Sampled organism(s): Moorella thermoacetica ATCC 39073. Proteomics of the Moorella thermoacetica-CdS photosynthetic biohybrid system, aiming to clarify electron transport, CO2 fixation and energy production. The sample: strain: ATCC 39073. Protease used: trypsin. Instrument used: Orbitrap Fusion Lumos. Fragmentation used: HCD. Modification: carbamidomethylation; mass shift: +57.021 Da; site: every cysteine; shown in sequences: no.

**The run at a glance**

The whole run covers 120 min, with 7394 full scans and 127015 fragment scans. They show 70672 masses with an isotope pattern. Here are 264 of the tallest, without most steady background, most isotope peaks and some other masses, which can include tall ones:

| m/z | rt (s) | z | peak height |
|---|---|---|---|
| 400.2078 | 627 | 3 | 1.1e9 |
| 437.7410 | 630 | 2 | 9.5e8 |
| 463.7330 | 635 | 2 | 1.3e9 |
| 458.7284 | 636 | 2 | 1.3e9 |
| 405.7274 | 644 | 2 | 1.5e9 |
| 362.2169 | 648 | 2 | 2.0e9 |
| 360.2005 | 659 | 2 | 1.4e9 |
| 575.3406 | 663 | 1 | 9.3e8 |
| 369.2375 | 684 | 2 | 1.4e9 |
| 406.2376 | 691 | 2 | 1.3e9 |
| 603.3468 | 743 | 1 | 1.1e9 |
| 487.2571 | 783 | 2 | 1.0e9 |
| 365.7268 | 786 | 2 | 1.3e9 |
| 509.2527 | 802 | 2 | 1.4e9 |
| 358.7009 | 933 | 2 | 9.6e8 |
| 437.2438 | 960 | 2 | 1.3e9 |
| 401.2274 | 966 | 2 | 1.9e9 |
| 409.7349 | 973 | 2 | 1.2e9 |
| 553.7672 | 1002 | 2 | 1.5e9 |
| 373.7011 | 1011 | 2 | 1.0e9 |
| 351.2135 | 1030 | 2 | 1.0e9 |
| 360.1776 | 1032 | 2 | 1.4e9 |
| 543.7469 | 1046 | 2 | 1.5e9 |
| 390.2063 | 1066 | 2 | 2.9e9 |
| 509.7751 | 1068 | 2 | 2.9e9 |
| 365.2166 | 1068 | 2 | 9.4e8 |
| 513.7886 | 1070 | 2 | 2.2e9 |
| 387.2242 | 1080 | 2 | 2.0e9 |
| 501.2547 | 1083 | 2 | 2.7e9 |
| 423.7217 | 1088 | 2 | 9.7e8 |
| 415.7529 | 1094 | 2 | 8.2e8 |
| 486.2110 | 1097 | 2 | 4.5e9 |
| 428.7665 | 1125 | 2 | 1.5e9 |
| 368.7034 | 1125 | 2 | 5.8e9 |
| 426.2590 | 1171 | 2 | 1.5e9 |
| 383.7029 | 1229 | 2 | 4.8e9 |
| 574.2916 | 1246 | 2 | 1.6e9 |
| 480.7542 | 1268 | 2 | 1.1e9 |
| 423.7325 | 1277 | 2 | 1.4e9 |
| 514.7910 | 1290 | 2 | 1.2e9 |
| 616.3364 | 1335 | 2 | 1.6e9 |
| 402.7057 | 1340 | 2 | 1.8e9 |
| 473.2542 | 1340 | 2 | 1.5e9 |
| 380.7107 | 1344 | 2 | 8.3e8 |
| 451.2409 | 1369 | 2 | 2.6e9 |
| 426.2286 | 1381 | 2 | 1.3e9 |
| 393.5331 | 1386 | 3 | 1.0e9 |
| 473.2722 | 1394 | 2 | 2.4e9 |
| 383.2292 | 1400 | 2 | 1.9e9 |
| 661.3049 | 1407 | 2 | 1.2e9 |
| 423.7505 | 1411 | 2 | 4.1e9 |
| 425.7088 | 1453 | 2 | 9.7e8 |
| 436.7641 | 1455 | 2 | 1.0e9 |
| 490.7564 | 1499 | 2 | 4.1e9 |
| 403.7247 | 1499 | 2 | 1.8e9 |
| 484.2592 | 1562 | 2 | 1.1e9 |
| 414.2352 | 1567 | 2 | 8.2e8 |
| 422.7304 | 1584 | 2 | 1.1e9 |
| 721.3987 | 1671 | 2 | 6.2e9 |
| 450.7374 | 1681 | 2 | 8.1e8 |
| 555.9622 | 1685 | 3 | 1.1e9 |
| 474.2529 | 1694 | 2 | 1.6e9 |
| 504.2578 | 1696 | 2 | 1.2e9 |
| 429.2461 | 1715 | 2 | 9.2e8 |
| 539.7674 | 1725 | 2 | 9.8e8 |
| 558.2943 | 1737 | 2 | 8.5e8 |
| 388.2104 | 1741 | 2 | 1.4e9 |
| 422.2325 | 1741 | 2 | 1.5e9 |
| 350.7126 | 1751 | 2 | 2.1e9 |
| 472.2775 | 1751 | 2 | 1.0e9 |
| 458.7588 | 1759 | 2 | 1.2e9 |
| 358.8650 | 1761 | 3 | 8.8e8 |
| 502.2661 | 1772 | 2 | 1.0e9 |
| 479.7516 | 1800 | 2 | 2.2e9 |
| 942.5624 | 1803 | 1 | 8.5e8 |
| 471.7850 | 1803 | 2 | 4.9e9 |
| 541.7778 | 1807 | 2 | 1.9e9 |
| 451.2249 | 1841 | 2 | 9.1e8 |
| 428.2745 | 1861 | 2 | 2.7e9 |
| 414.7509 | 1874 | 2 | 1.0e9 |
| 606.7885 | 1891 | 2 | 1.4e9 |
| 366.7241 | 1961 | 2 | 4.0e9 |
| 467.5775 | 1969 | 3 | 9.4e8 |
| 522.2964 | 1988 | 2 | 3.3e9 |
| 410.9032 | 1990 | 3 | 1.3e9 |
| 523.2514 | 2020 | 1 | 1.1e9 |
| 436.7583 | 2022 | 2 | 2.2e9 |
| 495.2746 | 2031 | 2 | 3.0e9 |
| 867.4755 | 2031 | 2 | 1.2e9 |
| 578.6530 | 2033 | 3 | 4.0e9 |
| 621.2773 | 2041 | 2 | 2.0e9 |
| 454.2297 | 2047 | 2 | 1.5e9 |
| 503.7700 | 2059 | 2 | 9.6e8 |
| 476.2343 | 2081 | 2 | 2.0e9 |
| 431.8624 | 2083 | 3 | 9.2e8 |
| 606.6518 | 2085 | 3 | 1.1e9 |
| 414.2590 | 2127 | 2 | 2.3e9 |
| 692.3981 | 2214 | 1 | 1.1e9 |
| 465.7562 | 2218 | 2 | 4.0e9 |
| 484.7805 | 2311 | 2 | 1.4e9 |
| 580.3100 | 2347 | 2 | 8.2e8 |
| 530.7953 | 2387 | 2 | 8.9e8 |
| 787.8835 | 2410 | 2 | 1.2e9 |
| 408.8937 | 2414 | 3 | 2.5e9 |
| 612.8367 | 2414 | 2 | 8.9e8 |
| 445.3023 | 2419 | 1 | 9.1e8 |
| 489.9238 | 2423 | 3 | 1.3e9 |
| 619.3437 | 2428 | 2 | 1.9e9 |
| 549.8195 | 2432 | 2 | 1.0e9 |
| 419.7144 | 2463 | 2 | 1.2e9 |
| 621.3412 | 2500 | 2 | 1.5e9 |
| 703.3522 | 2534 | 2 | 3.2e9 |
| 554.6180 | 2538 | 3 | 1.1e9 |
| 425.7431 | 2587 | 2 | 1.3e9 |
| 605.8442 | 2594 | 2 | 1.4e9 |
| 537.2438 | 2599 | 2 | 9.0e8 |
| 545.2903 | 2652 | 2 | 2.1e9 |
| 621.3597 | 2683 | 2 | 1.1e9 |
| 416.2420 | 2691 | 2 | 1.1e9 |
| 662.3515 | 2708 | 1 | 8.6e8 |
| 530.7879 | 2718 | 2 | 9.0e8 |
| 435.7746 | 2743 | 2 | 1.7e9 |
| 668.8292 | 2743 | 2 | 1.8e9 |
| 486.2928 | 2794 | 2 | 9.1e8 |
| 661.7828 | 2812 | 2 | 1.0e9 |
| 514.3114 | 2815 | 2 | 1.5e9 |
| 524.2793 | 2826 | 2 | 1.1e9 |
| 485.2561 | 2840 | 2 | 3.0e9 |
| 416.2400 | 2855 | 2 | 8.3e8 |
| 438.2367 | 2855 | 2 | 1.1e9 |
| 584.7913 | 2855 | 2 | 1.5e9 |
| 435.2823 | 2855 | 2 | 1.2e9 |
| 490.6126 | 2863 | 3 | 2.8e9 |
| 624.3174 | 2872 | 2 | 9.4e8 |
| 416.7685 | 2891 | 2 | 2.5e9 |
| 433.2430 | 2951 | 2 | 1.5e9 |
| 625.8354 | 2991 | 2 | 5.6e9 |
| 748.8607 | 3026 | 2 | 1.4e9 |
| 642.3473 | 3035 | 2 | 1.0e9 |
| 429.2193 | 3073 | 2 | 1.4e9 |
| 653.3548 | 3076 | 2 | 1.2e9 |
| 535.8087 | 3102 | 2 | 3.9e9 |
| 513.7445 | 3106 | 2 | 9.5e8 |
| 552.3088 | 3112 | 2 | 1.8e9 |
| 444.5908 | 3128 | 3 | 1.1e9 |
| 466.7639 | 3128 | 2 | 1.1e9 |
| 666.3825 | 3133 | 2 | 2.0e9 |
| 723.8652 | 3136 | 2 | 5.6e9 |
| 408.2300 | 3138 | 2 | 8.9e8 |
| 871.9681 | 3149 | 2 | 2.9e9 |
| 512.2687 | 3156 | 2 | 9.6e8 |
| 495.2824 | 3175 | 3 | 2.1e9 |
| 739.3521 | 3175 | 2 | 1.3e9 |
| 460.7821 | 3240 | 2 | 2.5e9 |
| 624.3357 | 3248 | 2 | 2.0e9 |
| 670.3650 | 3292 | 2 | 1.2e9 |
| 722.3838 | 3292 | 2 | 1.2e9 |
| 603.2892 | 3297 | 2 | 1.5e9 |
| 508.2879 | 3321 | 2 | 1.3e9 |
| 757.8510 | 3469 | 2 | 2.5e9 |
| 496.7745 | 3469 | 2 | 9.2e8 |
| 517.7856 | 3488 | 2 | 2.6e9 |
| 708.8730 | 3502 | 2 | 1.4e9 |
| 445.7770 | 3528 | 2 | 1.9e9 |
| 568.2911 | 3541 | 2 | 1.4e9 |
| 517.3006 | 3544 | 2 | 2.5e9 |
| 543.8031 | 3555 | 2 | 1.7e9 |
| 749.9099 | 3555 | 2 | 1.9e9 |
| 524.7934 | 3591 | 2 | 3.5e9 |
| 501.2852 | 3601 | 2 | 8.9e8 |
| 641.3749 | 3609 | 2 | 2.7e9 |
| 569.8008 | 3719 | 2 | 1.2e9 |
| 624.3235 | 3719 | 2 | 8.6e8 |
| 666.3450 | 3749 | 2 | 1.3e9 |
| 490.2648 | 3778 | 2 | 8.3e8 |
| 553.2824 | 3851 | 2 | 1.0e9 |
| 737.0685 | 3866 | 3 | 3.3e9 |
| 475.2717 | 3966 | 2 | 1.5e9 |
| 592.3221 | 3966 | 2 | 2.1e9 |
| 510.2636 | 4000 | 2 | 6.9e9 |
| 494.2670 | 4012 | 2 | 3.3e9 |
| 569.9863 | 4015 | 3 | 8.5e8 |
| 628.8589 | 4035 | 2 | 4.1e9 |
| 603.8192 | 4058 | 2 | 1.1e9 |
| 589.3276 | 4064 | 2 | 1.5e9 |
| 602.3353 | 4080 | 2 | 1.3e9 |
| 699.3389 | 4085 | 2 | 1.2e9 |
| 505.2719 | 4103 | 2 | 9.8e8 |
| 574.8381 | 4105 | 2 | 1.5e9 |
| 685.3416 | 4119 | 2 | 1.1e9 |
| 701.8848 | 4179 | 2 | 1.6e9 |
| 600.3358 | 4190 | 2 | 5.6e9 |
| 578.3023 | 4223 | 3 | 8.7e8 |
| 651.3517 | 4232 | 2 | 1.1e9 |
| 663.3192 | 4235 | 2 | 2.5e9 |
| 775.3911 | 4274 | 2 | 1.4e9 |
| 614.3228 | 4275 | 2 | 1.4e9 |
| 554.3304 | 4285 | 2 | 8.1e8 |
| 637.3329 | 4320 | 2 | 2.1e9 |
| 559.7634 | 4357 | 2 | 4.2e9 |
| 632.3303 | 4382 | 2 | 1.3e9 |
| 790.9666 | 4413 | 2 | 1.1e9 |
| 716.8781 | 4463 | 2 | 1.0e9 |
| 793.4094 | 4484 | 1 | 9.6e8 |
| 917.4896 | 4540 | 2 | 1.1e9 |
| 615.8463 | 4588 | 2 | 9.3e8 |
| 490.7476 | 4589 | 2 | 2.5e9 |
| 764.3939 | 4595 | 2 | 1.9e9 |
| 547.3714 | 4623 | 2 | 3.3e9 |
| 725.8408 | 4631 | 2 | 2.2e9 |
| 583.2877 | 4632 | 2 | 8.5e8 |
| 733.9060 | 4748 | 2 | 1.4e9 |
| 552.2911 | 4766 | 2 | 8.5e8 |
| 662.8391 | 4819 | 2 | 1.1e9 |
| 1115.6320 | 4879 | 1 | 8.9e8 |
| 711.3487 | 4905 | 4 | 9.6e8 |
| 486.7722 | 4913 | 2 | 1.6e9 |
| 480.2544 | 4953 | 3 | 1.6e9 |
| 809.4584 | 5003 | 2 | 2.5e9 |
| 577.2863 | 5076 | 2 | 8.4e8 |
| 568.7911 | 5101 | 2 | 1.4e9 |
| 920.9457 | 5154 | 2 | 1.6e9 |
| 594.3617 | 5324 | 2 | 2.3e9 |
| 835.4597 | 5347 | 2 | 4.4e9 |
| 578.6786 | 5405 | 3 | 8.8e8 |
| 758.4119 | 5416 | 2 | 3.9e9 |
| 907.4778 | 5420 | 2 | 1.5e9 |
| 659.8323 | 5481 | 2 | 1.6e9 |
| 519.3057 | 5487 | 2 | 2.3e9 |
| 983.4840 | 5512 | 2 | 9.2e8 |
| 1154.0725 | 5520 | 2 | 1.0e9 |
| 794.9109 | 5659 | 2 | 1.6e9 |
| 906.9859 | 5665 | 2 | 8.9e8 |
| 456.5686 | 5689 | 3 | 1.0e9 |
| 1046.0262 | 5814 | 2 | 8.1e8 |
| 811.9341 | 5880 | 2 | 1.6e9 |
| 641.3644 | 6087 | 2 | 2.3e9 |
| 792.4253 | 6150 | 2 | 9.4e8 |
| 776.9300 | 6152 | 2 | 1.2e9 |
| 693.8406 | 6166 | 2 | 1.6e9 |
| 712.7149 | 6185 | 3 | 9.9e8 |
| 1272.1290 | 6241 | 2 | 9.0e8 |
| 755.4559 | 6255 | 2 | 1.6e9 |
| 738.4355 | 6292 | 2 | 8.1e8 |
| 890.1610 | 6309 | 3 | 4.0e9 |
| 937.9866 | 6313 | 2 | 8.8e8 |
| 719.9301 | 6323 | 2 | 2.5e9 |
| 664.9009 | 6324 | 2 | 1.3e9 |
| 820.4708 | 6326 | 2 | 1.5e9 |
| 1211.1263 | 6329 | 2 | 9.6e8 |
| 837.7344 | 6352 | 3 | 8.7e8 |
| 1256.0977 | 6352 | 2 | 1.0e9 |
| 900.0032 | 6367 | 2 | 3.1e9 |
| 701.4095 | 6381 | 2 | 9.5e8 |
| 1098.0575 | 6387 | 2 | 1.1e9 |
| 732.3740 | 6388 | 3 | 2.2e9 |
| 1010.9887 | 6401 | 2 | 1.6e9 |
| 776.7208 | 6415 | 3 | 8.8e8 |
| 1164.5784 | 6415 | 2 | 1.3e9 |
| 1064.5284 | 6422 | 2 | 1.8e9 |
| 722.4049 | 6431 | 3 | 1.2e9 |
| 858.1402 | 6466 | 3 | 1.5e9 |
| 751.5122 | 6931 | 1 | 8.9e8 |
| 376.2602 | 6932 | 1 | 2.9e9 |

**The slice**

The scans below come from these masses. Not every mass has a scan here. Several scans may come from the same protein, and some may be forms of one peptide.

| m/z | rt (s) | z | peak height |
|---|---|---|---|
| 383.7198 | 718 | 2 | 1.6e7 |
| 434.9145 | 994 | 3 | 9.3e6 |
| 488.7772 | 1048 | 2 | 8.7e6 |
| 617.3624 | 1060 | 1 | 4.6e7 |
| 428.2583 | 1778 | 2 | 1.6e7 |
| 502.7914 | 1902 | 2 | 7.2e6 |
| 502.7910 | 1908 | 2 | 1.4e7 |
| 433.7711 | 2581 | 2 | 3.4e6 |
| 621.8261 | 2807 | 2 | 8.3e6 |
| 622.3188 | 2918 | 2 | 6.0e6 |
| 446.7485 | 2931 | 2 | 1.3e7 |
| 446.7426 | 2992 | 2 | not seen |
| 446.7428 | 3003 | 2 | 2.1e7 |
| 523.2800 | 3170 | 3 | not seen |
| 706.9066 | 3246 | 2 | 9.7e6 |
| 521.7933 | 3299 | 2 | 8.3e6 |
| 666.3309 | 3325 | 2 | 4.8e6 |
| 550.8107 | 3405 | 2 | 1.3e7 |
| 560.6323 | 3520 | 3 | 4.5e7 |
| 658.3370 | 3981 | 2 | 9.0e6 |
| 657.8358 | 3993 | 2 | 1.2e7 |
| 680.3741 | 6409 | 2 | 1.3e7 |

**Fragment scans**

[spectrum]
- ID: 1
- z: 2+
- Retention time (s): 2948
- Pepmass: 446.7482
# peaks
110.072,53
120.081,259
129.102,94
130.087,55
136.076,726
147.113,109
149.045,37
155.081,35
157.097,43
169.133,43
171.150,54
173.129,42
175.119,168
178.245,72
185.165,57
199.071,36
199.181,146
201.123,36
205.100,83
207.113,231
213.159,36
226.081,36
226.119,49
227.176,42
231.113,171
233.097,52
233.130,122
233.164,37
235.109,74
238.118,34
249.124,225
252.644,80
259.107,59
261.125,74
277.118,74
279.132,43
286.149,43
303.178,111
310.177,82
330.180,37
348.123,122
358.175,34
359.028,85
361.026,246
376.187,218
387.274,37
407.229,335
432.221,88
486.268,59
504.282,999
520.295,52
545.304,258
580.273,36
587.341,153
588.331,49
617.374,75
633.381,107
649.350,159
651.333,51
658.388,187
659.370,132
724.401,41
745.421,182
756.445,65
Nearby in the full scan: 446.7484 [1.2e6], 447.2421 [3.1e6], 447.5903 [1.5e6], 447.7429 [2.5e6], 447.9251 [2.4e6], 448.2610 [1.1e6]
Annotation: 175.119 -> y1; 303.178 -> y2; 432.221 -> y3; 545.304 -> y4; 658.388 -> y5; 745.421 -> y6; 235.109 -> b2; 286.149 -> y2-NH3; 330.180 -> b3-H2O; 207.113 -> a2; 120.081 -> immonium F
Peptide: FSILEQR
Assignment confidence: 99%
From: Riboflavin biosynthesis protein (Moth_1054, Q2RJM1)

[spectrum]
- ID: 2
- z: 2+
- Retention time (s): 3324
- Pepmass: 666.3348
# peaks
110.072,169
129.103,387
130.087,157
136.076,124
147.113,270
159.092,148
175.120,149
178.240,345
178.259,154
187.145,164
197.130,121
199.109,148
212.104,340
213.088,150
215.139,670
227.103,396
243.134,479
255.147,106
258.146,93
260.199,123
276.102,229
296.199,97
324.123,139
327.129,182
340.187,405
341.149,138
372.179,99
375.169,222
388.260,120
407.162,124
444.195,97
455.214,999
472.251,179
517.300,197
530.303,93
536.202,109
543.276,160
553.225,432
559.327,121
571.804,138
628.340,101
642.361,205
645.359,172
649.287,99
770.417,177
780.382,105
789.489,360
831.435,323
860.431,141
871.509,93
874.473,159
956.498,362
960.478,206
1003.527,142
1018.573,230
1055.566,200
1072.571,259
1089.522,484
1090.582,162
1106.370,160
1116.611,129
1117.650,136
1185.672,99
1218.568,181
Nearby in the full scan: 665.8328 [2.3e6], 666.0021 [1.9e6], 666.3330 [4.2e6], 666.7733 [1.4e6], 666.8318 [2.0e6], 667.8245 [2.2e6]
Annotation: 147.113 -> y1; 388.260 -> y3; 517.300 -> y4; 645.359 -> y5; 831.435 -> y6; 960.478 -> y7; 1089.522 -> y8; 1218.568 -> y9; 243.134 -> b2; 372.179 -> b3; 129.103 -> y1-H2O; 130.087 -> y1-NH3; 258.146 -> y2-NH3; 628.340 -> y5-NH3; 215.139 -> a2; 159.092 -> immonium W
Peptide: LEEEWQELQK
Assignment confidence: 90%
From: DNA gyrase subunit A (gyrA, Q2RMJ1)

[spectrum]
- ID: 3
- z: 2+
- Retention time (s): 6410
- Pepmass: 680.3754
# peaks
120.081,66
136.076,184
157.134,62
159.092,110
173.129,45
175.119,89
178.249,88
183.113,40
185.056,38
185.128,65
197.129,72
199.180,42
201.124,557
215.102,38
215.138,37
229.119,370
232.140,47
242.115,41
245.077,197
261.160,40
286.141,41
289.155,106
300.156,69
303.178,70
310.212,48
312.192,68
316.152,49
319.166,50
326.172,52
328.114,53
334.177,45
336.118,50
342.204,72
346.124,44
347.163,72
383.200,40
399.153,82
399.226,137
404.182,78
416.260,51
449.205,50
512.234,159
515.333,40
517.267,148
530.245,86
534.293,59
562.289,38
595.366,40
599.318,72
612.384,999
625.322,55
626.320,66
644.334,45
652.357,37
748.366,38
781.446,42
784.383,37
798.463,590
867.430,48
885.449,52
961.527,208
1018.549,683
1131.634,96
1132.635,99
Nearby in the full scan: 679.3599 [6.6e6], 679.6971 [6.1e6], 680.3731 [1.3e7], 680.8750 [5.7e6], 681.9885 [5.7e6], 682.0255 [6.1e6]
Annotation: 175.119 -> y1; 232.140 -> y2; 303.178 -> y3; 416.260 -> y4; 515.333 -> y5; 612.384 -> y6; 798.463 -> y7; 961.527 -> y8; 1018.549 -> y9; 1131.634 -> y10; 229.119 -> b2; 342.204 -> b3; 399.226 -> b4; 562.289 -> b5; 748.366 -> b6; 201.124 -> a2; 534.293 -> a5; 157.134 -> internal-LA-CO; 185.128 -> internal-LA; 197.129 -> internal-PV; 310.212 -> internal-PVL; 334.177 -> internal-LGY; 136.076 -> immonium Y; 159.092 -> immonium W; 1132.635 -> y10 M+1
Peptide: DLLGYWPVLAGR
Assignment confidence: 99%
From: Riboflavin biosynthesis protein (Moth_1054, Q2RJM1)

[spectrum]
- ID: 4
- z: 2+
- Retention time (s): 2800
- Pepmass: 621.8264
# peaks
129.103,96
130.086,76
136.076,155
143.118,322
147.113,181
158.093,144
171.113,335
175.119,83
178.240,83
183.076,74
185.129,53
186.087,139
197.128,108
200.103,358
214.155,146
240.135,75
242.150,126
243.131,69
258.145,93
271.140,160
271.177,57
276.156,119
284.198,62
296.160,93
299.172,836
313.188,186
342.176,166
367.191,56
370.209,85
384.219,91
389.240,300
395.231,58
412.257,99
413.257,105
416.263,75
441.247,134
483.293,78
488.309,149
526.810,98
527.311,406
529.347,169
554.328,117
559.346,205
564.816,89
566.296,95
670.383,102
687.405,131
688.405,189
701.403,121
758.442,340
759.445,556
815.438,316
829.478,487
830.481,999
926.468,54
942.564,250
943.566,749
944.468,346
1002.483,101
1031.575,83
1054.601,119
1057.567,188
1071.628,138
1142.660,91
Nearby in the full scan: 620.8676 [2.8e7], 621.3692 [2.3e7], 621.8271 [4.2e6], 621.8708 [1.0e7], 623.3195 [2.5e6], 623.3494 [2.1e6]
Annotation: 175.119 -> y1; 416.263 -> y4; 529.347 -> y5; 815.438 -> y8; 1057.567 -> y10; 186.087 -> b2; 299.172 -> b3; 926.468 -> y9-H2O; 158.093 -> a2; 271.177 -> a3; 242.150 -> internal-GLA; 284.198 -> internal-IGL
Peptide: NALENGDIGLAR
Assignment confidence: 99%
From: Riboflavin biosynthesis protein (Moth_1054, Q2RJM1)
Another precursor seems to contribute: VAQLAAQAVLEK, 2+, precursor 620.87. Ions: 147.113 -> y1; 171.113 -> b2; 276.156 -> y2; 389.240 -> y3; 412.257 -> b4; 483.293 -> b5; 488.309 -> y4; 554.328 -> b6; 559.346 -> y5; 687.405 -> y6; 758.442 -> y7; 829.478 -> y8; 942.564 -> y9

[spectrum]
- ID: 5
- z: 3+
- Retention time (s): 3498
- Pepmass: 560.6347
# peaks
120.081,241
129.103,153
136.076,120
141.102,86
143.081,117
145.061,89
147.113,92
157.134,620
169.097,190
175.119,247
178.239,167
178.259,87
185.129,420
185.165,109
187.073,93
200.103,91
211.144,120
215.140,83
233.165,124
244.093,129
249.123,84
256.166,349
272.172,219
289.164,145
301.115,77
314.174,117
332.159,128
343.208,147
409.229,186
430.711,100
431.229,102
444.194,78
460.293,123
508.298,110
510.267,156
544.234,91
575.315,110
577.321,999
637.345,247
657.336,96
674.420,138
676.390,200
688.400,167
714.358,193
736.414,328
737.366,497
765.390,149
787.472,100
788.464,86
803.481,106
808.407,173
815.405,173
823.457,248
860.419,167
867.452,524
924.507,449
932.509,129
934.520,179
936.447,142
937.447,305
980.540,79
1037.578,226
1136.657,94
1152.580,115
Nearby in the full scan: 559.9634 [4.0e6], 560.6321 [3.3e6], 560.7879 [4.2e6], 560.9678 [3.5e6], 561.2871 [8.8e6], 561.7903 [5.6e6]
Annotation: 175.119 -> y1; 343.208 -> y3; 577.321 -> y5; 289.164 -> y5++; 676.390 -> y6; 823.457 -> y7; 924.507 -> y8; 1037.578 -> y9; 1136.657 -> y10; 145.061 -> b2; 544.234 -> b7; 244.093 -> internal-GGE; 256.166 -> internal-GVV; 301.115 -> internal-GGGE; 120.081 -> immonium F
Peptide: SGGGEGVVITFVPHPAR
Assignment confidence: 99%
From: Riboflavin biosynthesis protein (Moth_1054, Q2RJM1)

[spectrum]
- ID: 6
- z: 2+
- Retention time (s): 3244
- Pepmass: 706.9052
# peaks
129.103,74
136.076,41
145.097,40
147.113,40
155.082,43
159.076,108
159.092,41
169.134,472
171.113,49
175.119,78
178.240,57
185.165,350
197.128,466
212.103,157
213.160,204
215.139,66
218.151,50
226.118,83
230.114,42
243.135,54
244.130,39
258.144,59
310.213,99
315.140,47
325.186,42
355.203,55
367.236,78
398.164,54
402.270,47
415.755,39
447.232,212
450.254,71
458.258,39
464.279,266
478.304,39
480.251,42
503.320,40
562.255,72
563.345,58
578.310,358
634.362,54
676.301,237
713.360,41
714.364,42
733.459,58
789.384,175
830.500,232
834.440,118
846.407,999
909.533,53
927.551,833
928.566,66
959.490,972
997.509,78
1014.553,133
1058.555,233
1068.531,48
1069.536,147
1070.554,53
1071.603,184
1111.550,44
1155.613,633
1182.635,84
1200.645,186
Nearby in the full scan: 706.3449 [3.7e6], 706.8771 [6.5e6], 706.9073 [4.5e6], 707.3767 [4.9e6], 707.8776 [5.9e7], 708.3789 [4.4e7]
Annotation: 147.113 -> y1; 450.254 -> y4; 563.345 -> y5; 830.500 -> y8; 415.755 -> y8++; 927.551 -> y9; 464.279 -> y9++; 1071.603 -> y11; 1200.645 -> y12; 213.160 -> b2; 129.103 -> y1-H2O; 909.533 -> y9-H2O; 1182.635 -> y12-H2O; 185.165 -> a2; 478.304 -> internal-PPGLL
Peptide: VLEGSPPGLLTTTK
Assignment confidence: 99%
From: Riboflavin biosynthesis protein (Moth_1054, Q2RJM1)
Another precursor seems to contribute: TGVPVIGLNDSGGAR, 2+, precursor 706.88. Ions: 159.076 -> b2; 175.119 -> y1; 258.144 -> b3; 447.232 -> y5; 562.255 -> y6; 676.301 -> y7; 789.384 -> y8; 846.407 -> y9; 959.490 -> y10; 1058.555 -> y11; 1155.613 -> y12

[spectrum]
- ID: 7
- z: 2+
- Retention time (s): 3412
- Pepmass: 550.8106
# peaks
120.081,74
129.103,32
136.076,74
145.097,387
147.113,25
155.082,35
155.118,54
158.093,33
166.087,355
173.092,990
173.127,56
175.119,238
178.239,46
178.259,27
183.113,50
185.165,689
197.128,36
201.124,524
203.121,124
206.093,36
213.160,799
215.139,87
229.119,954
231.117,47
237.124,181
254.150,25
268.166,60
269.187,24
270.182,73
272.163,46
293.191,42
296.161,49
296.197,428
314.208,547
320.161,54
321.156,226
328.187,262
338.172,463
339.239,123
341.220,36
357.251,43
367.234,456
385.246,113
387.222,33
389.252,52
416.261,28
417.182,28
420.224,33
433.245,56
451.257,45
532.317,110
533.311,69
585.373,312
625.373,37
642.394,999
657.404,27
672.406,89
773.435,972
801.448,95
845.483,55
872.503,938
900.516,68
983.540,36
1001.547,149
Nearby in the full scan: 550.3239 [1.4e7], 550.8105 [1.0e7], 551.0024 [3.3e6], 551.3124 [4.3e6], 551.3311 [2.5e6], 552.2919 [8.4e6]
Annotation: 175.119 -> y1; 389.252 -> y3; 585.373 -> y5; 293.191 -> y5++; 642.394 -> y6; 773.435 -> y7; 387.222 -> y7++; 872.503 -> y8; 1001.547 -> y9; 229.119 -> b2; 328.187 -> b3; 158.093 -> y1-NH3; 625.373 -> y6-NH3; 983.540 -> y9-H2O; 201.124 -> a2; 155.082 -> internal-GP; 197.128 -> internal-PV; 203.121 -> internal-VM-CO; 215.139 -> internal-TL; 231.117 -> internal-VM; 254.150 -> internal-GPV; 296.197 -> internal-VTL-H2O; 314.208 -> internal-VTL; 417.182 -> internal-EVMG
Peptide: VEVMGPVTLR
Assignment confidence: 99%
From: Riboflavin biosynthesis protein (Moth_1054, Q2RJM1)

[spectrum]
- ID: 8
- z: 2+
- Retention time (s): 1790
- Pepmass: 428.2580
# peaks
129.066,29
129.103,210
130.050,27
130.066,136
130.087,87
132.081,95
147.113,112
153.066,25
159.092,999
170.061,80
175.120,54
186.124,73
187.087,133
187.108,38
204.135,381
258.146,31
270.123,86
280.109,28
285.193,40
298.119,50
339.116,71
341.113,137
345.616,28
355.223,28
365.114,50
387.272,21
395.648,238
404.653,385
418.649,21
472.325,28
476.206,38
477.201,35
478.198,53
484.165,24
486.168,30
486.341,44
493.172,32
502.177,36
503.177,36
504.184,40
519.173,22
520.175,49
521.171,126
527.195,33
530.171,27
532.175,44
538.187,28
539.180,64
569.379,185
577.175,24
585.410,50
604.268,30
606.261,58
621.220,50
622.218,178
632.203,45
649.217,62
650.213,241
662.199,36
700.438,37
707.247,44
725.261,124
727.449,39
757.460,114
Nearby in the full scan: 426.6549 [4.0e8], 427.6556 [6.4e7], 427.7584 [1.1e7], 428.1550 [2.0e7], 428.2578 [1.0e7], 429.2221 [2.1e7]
Annotation: 175.120 -> y1; 472.325 -> y4; 569.379 -> y5; 285.193 -> y5++; 727.449 -> y7; 129.066 -> b2; 355.223 -> y7-H2O++
Peptide: GAGTPALLR
Assignment confidence: 90%
From: Riboflavin biosynthesis protein (Moth_1054, Q2RJM1)

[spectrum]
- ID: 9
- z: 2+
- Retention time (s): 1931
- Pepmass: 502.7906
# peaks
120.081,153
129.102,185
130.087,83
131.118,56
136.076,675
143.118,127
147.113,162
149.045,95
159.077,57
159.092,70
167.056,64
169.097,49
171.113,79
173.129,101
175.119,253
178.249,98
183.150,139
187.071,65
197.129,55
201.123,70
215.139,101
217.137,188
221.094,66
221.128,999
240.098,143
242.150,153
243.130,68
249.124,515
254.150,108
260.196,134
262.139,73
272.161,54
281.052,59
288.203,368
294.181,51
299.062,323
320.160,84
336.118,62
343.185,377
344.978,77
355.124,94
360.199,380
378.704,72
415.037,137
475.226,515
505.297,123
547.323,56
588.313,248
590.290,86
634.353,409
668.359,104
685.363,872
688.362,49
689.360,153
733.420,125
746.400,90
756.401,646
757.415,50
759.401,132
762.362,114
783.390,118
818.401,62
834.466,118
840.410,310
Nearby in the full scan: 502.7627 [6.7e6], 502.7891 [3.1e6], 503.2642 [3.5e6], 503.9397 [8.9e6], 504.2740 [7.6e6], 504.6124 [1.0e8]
Annotation: 175.119 -> y1; 288.203 -> y2; 547.323 -> y5; 634.353 -> y6; 733.420 -> y7; 834.466 -> y8; 171.113 -> b2; 272.161 -> b3; 254.150 -> b3-H2O; 143.118 -> a2
Peptide: GLTVSSTAIR
Assignment confidence: 90%
From: Riboflavin biosynthesis protein (Moth_1054, Q2RJM1)

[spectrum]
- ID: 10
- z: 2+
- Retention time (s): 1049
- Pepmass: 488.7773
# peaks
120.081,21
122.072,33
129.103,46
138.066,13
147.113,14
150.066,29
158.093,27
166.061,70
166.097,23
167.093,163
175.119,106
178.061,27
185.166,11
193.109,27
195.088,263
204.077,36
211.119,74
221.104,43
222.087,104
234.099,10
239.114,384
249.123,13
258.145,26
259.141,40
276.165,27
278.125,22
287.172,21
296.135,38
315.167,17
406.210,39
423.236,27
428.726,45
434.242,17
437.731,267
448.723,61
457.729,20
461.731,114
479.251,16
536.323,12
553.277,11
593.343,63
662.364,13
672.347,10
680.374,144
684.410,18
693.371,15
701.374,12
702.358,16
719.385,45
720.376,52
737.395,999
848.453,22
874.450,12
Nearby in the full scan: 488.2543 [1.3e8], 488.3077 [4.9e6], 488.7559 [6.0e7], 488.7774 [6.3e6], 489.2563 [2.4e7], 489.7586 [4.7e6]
Annotation: 147.113 -> y1; 701.374 -> y7; 848.453 -> y8; 434.242 -> b4; 129.103 -> y1-H2O; 259.141 -> b2-NH3; 120.081 -> immonium F
Peptide: KFASPGELK
Assignment confidence: 65%
From: Riboflavin biosynthesis protein (Moth_1054, Q2RJM1), if the peptide is right
Another precursor seems to contribute: THGSGLFTR, 2+, precursor 488.25. Ions: 175.119 -> y1; 239.114 -> b2; 276.165 -> y2; 296.135 -> b3; 423.236 -> y3; 536.323 -> y4; 553.277 -> b6; 593.343 -> y5; 680.374 -> y6; 737.395 -> y7; 874.450 -> y8

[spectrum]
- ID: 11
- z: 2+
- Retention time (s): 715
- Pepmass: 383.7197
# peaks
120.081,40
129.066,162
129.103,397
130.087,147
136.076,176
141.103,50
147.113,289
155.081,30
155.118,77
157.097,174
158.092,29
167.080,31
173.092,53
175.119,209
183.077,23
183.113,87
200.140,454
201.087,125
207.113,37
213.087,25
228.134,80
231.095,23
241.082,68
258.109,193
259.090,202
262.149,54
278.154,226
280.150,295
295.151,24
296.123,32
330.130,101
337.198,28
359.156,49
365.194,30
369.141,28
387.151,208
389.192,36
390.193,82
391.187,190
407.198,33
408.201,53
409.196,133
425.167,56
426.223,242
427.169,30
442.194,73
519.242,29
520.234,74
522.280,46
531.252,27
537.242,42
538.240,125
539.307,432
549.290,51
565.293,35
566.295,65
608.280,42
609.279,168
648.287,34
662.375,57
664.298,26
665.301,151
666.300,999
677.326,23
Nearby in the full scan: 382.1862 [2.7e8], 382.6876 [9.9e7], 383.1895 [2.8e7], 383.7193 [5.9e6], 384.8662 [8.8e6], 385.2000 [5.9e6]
Annotation: 175.119 -> y1; 426.223 -> y4; 539.307 -> y5; 228.134 -> b2; 158.092 -> y1-NH3; 295.151 -> y2-NH3; 409.196 -> y4-NH3; 522.280 -> y5-NH3; 200.140 -> a2; 365.194 -> internal-LGGH
Peptide: NILGGHR
Assignment confidence: 35%
From: Riboflavin biosynthesis protein (Moth_1054, Q2RJM1), if the peptide is right

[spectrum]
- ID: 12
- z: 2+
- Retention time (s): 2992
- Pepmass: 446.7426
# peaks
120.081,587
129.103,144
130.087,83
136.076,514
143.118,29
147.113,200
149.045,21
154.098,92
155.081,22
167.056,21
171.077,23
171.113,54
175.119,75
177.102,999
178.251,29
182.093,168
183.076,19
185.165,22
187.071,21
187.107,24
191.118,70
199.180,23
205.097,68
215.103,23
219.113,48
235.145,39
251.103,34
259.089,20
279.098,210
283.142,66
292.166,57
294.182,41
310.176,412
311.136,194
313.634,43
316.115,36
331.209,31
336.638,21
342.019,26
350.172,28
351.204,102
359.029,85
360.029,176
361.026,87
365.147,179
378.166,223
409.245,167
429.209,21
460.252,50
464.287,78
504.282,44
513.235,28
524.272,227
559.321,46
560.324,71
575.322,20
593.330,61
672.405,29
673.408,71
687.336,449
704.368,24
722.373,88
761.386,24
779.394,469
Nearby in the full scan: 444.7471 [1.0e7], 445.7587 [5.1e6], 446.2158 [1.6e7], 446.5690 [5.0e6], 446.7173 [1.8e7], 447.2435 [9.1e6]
Annotation: 147.113 -> y1; 294.182 -> y2; 351.204 -> y3; 464.287 -> y4; 593.330 -> y5; 722.373 -> y6; 779.394 -> y7; 171.113 -> b2; 129.103 -> y1-H2O; 130.087 -> y1-NH3; 575.322 -> y5-H2O; 704.368 -> y6-H2O; 761.386 -> y7-H2O; 524.272 -> b5-H2O; 143.118 -> a2; 316.115 -> internal-GEE; 120.081 -> immonium F
Peptide: LGEELGFK
Assignment confidence: 99%
From: Riboflavin biosynthesis protein (Moth_1054, Q2RJM1)

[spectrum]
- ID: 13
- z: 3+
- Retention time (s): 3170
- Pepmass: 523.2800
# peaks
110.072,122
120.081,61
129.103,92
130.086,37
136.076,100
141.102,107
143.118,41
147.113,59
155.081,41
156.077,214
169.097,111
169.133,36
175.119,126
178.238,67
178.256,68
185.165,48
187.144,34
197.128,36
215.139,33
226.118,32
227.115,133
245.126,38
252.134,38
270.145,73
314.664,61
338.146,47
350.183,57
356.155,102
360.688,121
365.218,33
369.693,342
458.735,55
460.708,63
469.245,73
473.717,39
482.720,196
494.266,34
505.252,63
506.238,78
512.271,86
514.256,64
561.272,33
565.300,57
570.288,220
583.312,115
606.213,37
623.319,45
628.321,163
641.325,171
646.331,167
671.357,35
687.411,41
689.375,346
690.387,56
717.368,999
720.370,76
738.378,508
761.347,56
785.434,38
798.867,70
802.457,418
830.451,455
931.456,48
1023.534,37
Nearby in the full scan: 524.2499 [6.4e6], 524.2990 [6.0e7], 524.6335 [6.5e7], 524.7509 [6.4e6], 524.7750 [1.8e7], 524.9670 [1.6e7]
Annotation: 156.077 -> y1; 227.115 -> y2; 356.155 -> y3; 469.245 -> y4; 570.288 -> y5; 641.325 -> y6; 738.378 -> y7; 369.693 -> y7++; 646.331 -> b6; 717.368 -> b7; 830.451 -> b8; 671.357 -> b13++; 338.146 -> y3-H2O; 226.118 -> y4-H2O++; 623.319 -> y6-H2O; 720.370 -> y7-H2O; 360.688 -> y7-H2O++; 628.321 -> b6-H2O; 314.664 -> b6-H2O++; 350.183 -> b7-H2O++; 689.375 -> a7; 802.457 -> a8; 141.102 -> internal-PA-CO; 169.097 -> internal-PA; 187.144 -> internal-TI-CO; 197.128 -> internal-TI-H2O; 215.139 -> internal-TI; 252.134 -> internal-PAT-H2O; 270.145 -> internal-PAT; 512.271 -> internal-PATIE; 583.312 -> internal-PATIEA; 110.072 -> immonium H; 120.081 -> immonium F
Peptide: RPTFGSALPATIEAH
Assignment confidence: 99%
From: Riboflavin biosynthesis protein (Moth_1054, Q2RJM1)

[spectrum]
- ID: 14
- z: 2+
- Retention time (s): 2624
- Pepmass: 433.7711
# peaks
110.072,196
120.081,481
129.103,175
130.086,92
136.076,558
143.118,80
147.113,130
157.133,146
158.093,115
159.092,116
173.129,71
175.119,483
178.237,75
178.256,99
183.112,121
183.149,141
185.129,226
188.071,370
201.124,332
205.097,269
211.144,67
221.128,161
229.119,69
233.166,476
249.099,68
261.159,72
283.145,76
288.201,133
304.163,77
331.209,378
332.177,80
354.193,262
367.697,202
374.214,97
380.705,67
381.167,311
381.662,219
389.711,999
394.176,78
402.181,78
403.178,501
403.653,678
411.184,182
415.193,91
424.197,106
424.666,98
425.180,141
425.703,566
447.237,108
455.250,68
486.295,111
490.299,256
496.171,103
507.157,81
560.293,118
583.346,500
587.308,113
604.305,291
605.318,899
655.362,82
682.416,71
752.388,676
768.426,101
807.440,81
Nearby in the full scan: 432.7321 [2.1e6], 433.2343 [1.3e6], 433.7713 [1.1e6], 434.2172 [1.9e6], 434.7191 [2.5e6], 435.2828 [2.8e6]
Annotation: 147.113 -> y1; 486.295 -> y4; 583.346 -> y5; 682.416 -> y6; 185.129 -> b2; 129.103 -> y1-H2O; 130.086 -> y1-NH3; 157.133 -> a2
Peptide: LAVPPELK
Assignment confidence: 70%
From: Riboflavin biosynthesis protein (Moth_1054, Q2RJM1), if the peptide is right

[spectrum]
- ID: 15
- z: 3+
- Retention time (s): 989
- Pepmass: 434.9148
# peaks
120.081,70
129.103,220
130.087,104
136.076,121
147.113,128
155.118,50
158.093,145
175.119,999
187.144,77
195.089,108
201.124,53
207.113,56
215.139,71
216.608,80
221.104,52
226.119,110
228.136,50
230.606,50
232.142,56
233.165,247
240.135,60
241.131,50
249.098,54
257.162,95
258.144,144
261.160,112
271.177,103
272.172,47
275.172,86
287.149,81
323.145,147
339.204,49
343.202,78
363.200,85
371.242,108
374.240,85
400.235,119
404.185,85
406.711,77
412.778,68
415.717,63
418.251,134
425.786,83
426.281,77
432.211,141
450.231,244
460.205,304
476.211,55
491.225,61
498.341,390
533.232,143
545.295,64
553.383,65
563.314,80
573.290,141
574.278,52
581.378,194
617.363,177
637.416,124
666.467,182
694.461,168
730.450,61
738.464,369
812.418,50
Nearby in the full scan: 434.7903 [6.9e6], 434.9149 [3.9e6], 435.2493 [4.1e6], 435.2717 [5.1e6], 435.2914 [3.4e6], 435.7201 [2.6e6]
Annotation: 147.113 -> y1; 275.172 -> y2; 374.240 -> y3; 617.363 -> y6; 730.450 -> y7; 195.089 -> b2; 323.145 -> b3; 460.205 -> b4; 230.606 -> b4++; 573.290 -> b5; 287.149 -> b5++; 415.717 -> b8++; 129.103 -> y1-H2O; 130.087 -> y1-NH3; 257.162 -> y2-H2O; 258.144 -> y2-NH3; 363.200 -> b7-H2O++; 812.418 -> b8-H2O; 406.711 -> b8-H2O++; 432.211 -> a4; 545.295 -> a5
Peptide: GHQHLIGSVVQK
Assignment confidence: 99%
From: Riboflavin biosynthesis protein (Moth_1054, Q2RJM1)

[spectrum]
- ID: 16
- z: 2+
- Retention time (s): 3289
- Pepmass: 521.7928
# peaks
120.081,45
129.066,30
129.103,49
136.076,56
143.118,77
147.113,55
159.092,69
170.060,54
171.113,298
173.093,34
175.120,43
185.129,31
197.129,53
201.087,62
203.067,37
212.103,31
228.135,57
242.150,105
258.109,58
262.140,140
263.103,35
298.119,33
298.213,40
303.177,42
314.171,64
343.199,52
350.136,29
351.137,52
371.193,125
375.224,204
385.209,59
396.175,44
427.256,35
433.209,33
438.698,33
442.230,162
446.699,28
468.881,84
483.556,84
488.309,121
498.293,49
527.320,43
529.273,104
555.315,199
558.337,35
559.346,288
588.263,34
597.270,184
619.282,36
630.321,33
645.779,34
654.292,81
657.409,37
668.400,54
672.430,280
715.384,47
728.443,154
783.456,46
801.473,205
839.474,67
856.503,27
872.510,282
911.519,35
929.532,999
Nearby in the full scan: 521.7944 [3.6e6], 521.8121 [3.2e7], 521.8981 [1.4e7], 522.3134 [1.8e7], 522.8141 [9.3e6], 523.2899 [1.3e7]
Annotation: 175.120 -> y1; 558.337 -> y5; 657.409 -> y6; 728.443 -> y7; 856.503 -> y8; 839.474 -> y8-NH3; 298.119 -> b2-NH3; 159.092 -> immonium W
Peptide: WQAVVNIGR
Assignment confidence: 90%
From: Riboflavin biosynthesis protein (Moth_1054, Q2RJM1)
Another precursor seems to contribute: IGAEIAIIDK, 2+, precursor 521.81. Ions: 147.113 -> y1; 171.113 -> b2; 242.150 -> b3; 262.140 -> y2; 371.193 -> b4; 375.224 -> y3; 488.309 -> y4; 555.315 -> b6; 559.346 -> y5; 668.400 -> b7; 672.430 -> y6; 801.473 -> y7; 872.510 -> y8; 929.532 -> y9

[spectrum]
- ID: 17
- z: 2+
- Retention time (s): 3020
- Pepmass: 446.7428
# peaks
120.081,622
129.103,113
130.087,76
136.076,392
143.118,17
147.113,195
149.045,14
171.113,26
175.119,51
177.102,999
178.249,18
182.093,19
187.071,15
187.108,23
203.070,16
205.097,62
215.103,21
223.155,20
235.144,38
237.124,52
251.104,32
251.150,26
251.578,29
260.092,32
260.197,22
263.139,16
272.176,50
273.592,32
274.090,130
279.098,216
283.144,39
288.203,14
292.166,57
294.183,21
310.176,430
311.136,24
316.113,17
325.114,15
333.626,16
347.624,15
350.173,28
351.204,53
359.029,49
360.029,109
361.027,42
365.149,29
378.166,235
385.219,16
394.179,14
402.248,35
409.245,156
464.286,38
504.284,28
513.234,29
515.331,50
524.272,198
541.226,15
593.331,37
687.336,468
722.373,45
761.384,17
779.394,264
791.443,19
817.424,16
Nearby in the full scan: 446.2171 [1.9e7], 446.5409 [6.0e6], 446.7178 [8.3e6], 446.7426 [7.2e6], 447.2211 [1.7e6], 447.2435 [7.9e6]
The same precursor as scan 12 and at about the same time. Recurring here: scan 12's b2, y1, y2, y3, y4, y5, y6 and y7.
Annotation: 147.113 -> y1; 294.183 -> y2; 351.204 -> y3; 464.286 -> y4; 593.331 -> y5; 722.373 -> y6; 779.394 -> y7; 171.113 -> b2; 129.103 -> y1-H2O; 130.087 -> y1-NH3; 761.384 -> y7-H2O; 524.272 -> b5-H2O; 143.118 -> a2; 316.113 -> internal-GEE; 120.081 -> immonium F
Peptide: LGEELGFK
Assignment confidence: 99%
From: Riboflavin biosynthesis protein (Moth_1054, Q2RJM1)

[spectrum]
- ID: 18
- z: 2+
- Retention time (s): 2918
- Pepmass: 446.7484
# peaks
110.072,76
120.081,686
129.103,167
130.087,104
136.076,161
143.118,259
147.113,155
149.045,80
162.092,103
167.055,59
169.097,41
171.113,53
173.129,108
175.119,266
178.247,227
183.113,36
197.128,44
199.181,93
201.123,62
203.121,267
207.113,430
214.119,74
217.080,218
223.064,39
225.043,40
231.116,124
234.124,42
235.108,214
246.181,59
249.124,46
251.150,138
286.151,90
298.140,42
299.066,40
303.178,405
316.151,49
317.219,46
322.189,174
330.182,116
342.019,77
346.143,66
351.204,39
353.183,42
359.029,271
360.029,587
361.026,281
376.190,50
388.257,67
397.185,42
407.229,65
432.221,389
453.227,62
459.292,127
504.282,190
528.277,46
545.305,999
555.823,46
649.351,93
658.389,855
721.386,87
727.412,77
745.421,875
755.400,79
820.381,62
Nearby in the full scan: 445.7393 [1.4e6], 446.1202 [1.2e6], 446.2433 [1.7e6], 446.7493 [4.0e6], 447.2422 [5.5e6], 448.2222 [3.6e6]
The same precursor as scan 1 and at about the same time. Recurring here: scan 1's b2, y1, y2, y3, y4, y5 and y6.
Annotation: 175.119 -> y1; 303.178 -> y2; 432.221 -> y3; 545.305 -> y4; 658.389 -> y5; 745.421 -> y6; 235.108 -> b2; 286.151 -> y2-NH3; 528.277 -> y4-NH3; 727.412 -> y6-H2O; 330.182 -> b3-H2O; 207.113 -> a2; 173.129 -> internal-SI-CO; 183.113 -> internal-SI-H2O; 201.123 -> internal-SI; 120.081 -> immonium F
Peptide: FSILEQR
Assignment confidence: 99%
From: Riboflavin biosynthesis protein (Moth_1054, Q2RJM1)

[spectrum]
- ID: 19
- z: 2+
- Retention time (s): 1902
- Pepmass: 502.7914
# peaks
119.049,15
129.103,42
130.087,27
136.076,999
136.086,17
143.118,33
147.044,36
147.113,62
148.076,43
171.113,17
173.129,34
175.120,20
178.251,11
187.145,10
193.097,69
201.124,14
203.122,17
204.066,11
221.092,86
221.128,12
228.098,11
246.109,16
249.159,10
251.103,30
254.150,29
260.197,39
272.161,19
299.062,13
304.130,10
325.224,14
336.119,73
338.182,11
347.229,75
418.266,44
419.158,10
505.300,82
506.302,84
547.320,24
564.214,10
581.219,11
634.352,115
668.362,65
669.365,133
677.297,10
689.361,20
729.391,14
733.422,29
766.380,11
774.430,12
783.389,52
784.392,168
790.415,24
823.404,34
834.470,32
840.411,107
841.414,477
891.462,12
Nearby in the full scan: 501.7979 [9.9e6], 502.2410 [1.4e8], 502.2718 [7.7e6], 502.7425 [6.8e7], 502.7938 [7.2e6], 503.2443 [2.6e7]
Same precursor as scan 9 and at about the same time. Recurring here: that scan's b2, b3, y1, y5, y6, y7 and y8.
Annotation: 175.120 -> y1; 547.320 -> y5; 634.352 -> y6; 733.422 -> y7; 834.470 -> y8; 171.113 -> b2; 272.161 -> b3; 254.150 -> b3-H2O; 143.118 -> a2
Peptide: GLTVSSTAIR
Assignment confidence: 90%
From: Riboflavin biosynthesis protein (Moth_1054, Q2RJM1)

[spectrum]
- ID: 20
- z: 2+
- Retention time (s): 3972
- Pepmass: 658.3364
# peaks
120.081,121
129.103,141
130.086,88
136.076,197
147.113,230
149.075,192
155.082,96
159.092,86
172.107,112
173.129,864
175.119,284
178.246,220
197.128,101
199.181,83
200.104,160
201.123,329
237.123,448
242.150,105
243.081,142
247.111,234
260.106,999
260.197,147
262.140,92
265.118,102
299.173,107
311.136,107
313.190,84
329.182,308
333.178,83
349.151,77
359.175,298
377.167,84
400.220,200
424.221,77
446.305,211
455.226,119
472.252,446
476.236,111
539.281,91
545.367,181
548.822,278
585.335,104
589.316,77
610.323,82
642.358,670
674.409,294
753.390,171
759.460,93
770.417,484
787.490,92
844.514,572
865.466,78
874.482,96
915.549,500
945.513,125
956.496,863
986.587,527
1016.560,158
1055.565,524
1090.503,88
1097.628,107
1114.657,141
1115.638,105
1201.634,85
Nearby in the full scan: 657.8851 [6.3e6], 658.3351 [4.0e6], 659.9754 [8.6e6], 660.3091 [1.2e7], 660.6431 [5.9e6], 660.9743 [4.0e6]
Annotation: 175.119 -> y1; 472.252 -> y4; 585.335 -> y5; 642.358 -> y6; 770.417 -> y7; 956.496 -> y8; 1055.565 -> y9; 260.106 -> b2; 359.175 -> b3; 455.226 -> y4-NH3; 753.390 -> y7-NH3; 243.081 -> b2-NH3; 299.173 -> internal-QGL; 159.092 -> immonium W
Peptide: MQVWQGLPAER selected as M+1
Assignment confidence: 99%
From: Riboflavin biosynthesis protein (Moth_1054, Q2RJM1)

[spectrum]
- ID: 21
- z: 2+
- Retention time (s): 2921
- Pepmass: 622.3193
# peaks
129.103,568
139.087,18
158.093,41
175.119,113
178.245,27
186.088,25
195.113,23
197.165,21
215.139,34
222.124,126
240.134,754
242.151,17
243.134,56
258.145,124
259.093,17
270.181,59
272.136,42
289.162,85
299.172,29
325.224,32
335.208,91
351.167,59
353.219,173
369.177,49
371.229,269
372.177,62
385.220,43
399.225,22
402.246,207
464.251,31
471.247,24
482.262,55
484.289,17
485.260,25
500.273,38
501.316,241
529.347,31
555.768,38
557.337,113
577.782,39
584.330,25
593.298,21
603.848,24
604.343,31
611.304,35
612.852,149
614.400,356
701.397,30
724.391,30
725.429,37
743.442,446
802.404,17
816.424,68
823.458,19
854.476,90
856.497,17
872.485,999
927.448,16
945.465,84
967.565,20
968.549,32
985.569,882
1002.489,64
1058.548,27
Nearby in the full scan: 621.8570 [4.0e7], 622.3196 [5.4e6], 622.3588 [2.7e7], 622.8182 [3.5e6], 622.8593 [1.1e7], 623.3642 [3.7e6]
Compared with scan 4, the neutral mass is about 0.99 Da heavier. Shared peaks include that scan's b2, b3, y1 and y5. Shifted by that mass: that scan's y8 to 816.424, y10 to 1058.548.
Annotation: 175.119 -> y1; 529.347 -> y5; 701.397 -> y7; 816.424 -> y8; 945.465 -> y9; 1058.548 -> y10; 186.088 -> b2; 299.172 -> b3; 927.448 -> y9-H2O; 158.093 -> a2
Peptide: NALEN[Deamidated]GDIGLAR
Assignment confidence: 55%
From: Riboflavin biosynthesis protein (Moth_1054, Q2RJM1), if the peptide is right

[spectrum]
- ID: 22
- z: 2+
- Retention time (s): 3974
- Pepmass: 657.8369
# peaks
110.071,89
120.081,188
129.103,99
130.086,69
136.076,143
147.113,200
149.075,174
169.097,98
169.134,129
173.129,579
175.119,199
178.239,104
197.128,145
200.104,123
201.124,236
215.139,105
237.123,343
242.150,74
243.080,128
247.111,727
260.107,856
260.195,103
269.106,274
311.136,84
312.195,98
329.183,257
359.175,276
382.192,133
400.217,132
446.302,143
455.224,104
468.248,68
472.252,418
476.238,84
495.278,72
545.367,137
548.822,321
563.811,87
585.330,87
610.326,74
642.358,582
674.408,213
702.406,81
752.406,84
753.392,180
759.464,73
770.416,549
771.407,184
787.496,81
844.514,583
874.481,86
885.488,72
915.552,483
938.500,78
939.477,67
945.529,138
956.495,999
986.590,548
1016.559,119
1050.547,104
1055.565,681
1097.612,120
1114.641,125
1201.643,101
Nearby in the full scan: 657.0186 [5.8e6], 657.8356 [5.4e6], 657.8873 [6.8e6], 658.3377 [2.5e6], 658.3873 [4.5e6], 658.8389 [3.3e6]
Annotation: 175.119 -> y1; 472.252 -> y4; 585.330 -> y5; 642.358 -> y6; 770.416 -> y7; 956.495 -> y8; 1055.565 -> y9; 260.107 -> b2; 359.175 -> b3; 455.224 -> y4-NH3; 752.406 -> y7-H2O; 753.392 -> y7-NH3; 939.477 -> y8-NH3; 243.080 -> b2-NH3
Peptide: MQVWQGLPAER
Assignment confidence: 99%
From: Riboflavin biosynthesis protein (Moth_1054, Q2RJM1)
Another precursor seems to contribute: SLQAAGLEVSVIK, 2+, precursor 657.89. Ions: 147.113 -> y1; 201.124 -> b2; 260.195 -> y2; 329.183 -> b3; 400.217 -> b4; 545.367 -> y5; 674.408 -> y6; 787.496 -> y7; 844.514 -> y8; 915.552 -> y9; 986.590 -> y10; 1114.641 -> y11

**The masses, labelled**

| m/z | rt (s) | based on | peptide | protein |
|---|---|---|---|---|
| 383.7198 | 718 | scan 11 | NILGGHR (only a guess) | Riboflavin biosynthesis protein (Q2RJM1), if the peptide is right |
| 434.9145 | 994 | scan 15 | GHQHLIGSVVQK | Riboflavin biosynthesis protein (Q2RJM1) |
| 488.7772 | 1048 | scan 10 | KFASPGELK (uncertain) | Riboflavin biosynthesis protein (Q2RJM1), if the peptide is right |
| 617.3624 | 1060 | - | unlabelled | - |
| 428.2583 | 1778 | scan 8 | GAGTPALLR | Riboflavin biosynthesis protein (Q2RJM1) |
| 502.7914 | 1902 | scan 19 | GLTVSSTAIR | Riboflavin biosynthesis protein (Q2RJM1) |
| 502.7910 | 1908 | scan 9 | GLTVSSTAIR | Riboflavin biosynthesis protein (Q2RJM1) |
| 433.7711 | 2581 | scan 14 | LAVPPELK (uncertain) | Riboflavin biosynthesis protein (Q2RJM1), if the peptide is right |
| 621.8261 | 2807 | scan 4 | NALENGDIGLAR | Riboflavin biosynthesis protein (Q2RJM1) |
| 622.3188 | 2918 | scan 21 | NALEN[Deamidated]GDIGLAR (uncertain) | Riboflavin biosynthesis protein (Q2RJM1), if the peptide is right |
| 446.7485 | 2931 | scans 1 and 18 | FSILEQR | Riboflavin biosynthesis protein (Q2RJM1) |
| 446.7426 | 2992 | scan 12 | LGEELGFK | Riboflavin biosynthesis protein (Q2RJM1) |
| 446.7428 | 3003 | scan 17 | LGEELGFK | Riboflavin biosynthesis protein (Q2RJM1) |
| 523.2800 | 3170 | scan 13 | RPTFGSALPATIEAH | Riboflavin biosynthesis protein (Q2RJM1) |
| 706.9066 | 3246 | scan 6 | VLEGSPPGLLTTTK | Riboflavin biosynthesis protein (Q2RJM1) |
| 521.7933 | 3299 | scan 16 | WQAVVNIGR | Riboflavin biosynthesis protein (Q2RJM1) |
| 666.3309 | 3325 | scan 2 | LEEEWQELQK | gyrA |
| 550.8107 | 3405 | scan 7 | VEVMGPVTLR | Riboflavin biosynthesis protein (Q2RJM1) |
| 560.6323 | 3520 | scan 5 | SGGGEGVVITFVPHPAR | Riboflavin biosynthesis protein (Q2RJM1) |
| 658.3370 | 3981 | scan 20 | MQVWQGLPAER selected as M+1 | Riboflavin biosynthesis protein (Q2RJM1) |
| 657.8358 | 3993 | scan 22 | MQVWQGLPAER | Riboflavin biosynthesis protein (Q2RJM1) |
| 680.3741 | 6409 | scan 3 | DLLGYWPVLAGR | Riboflavin biosynthesis protein (Q2RJM1) |

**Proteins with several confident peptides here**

- Scans 1, 3, 4, 5, 6, 7, 8, 9, 12, 13, 15, 16, 17, 18, 19, 20 and 22: 13 peptides of Riboflavin biosynthesis protein (Moth_1054, Q2RJM1). These scans cover residues 1-11, 29-40, 43-73, 130-138, 140-191, 234-257 and 310-316 of its 320 residues. Scans 10, 11, 14 and 21 may belong here too.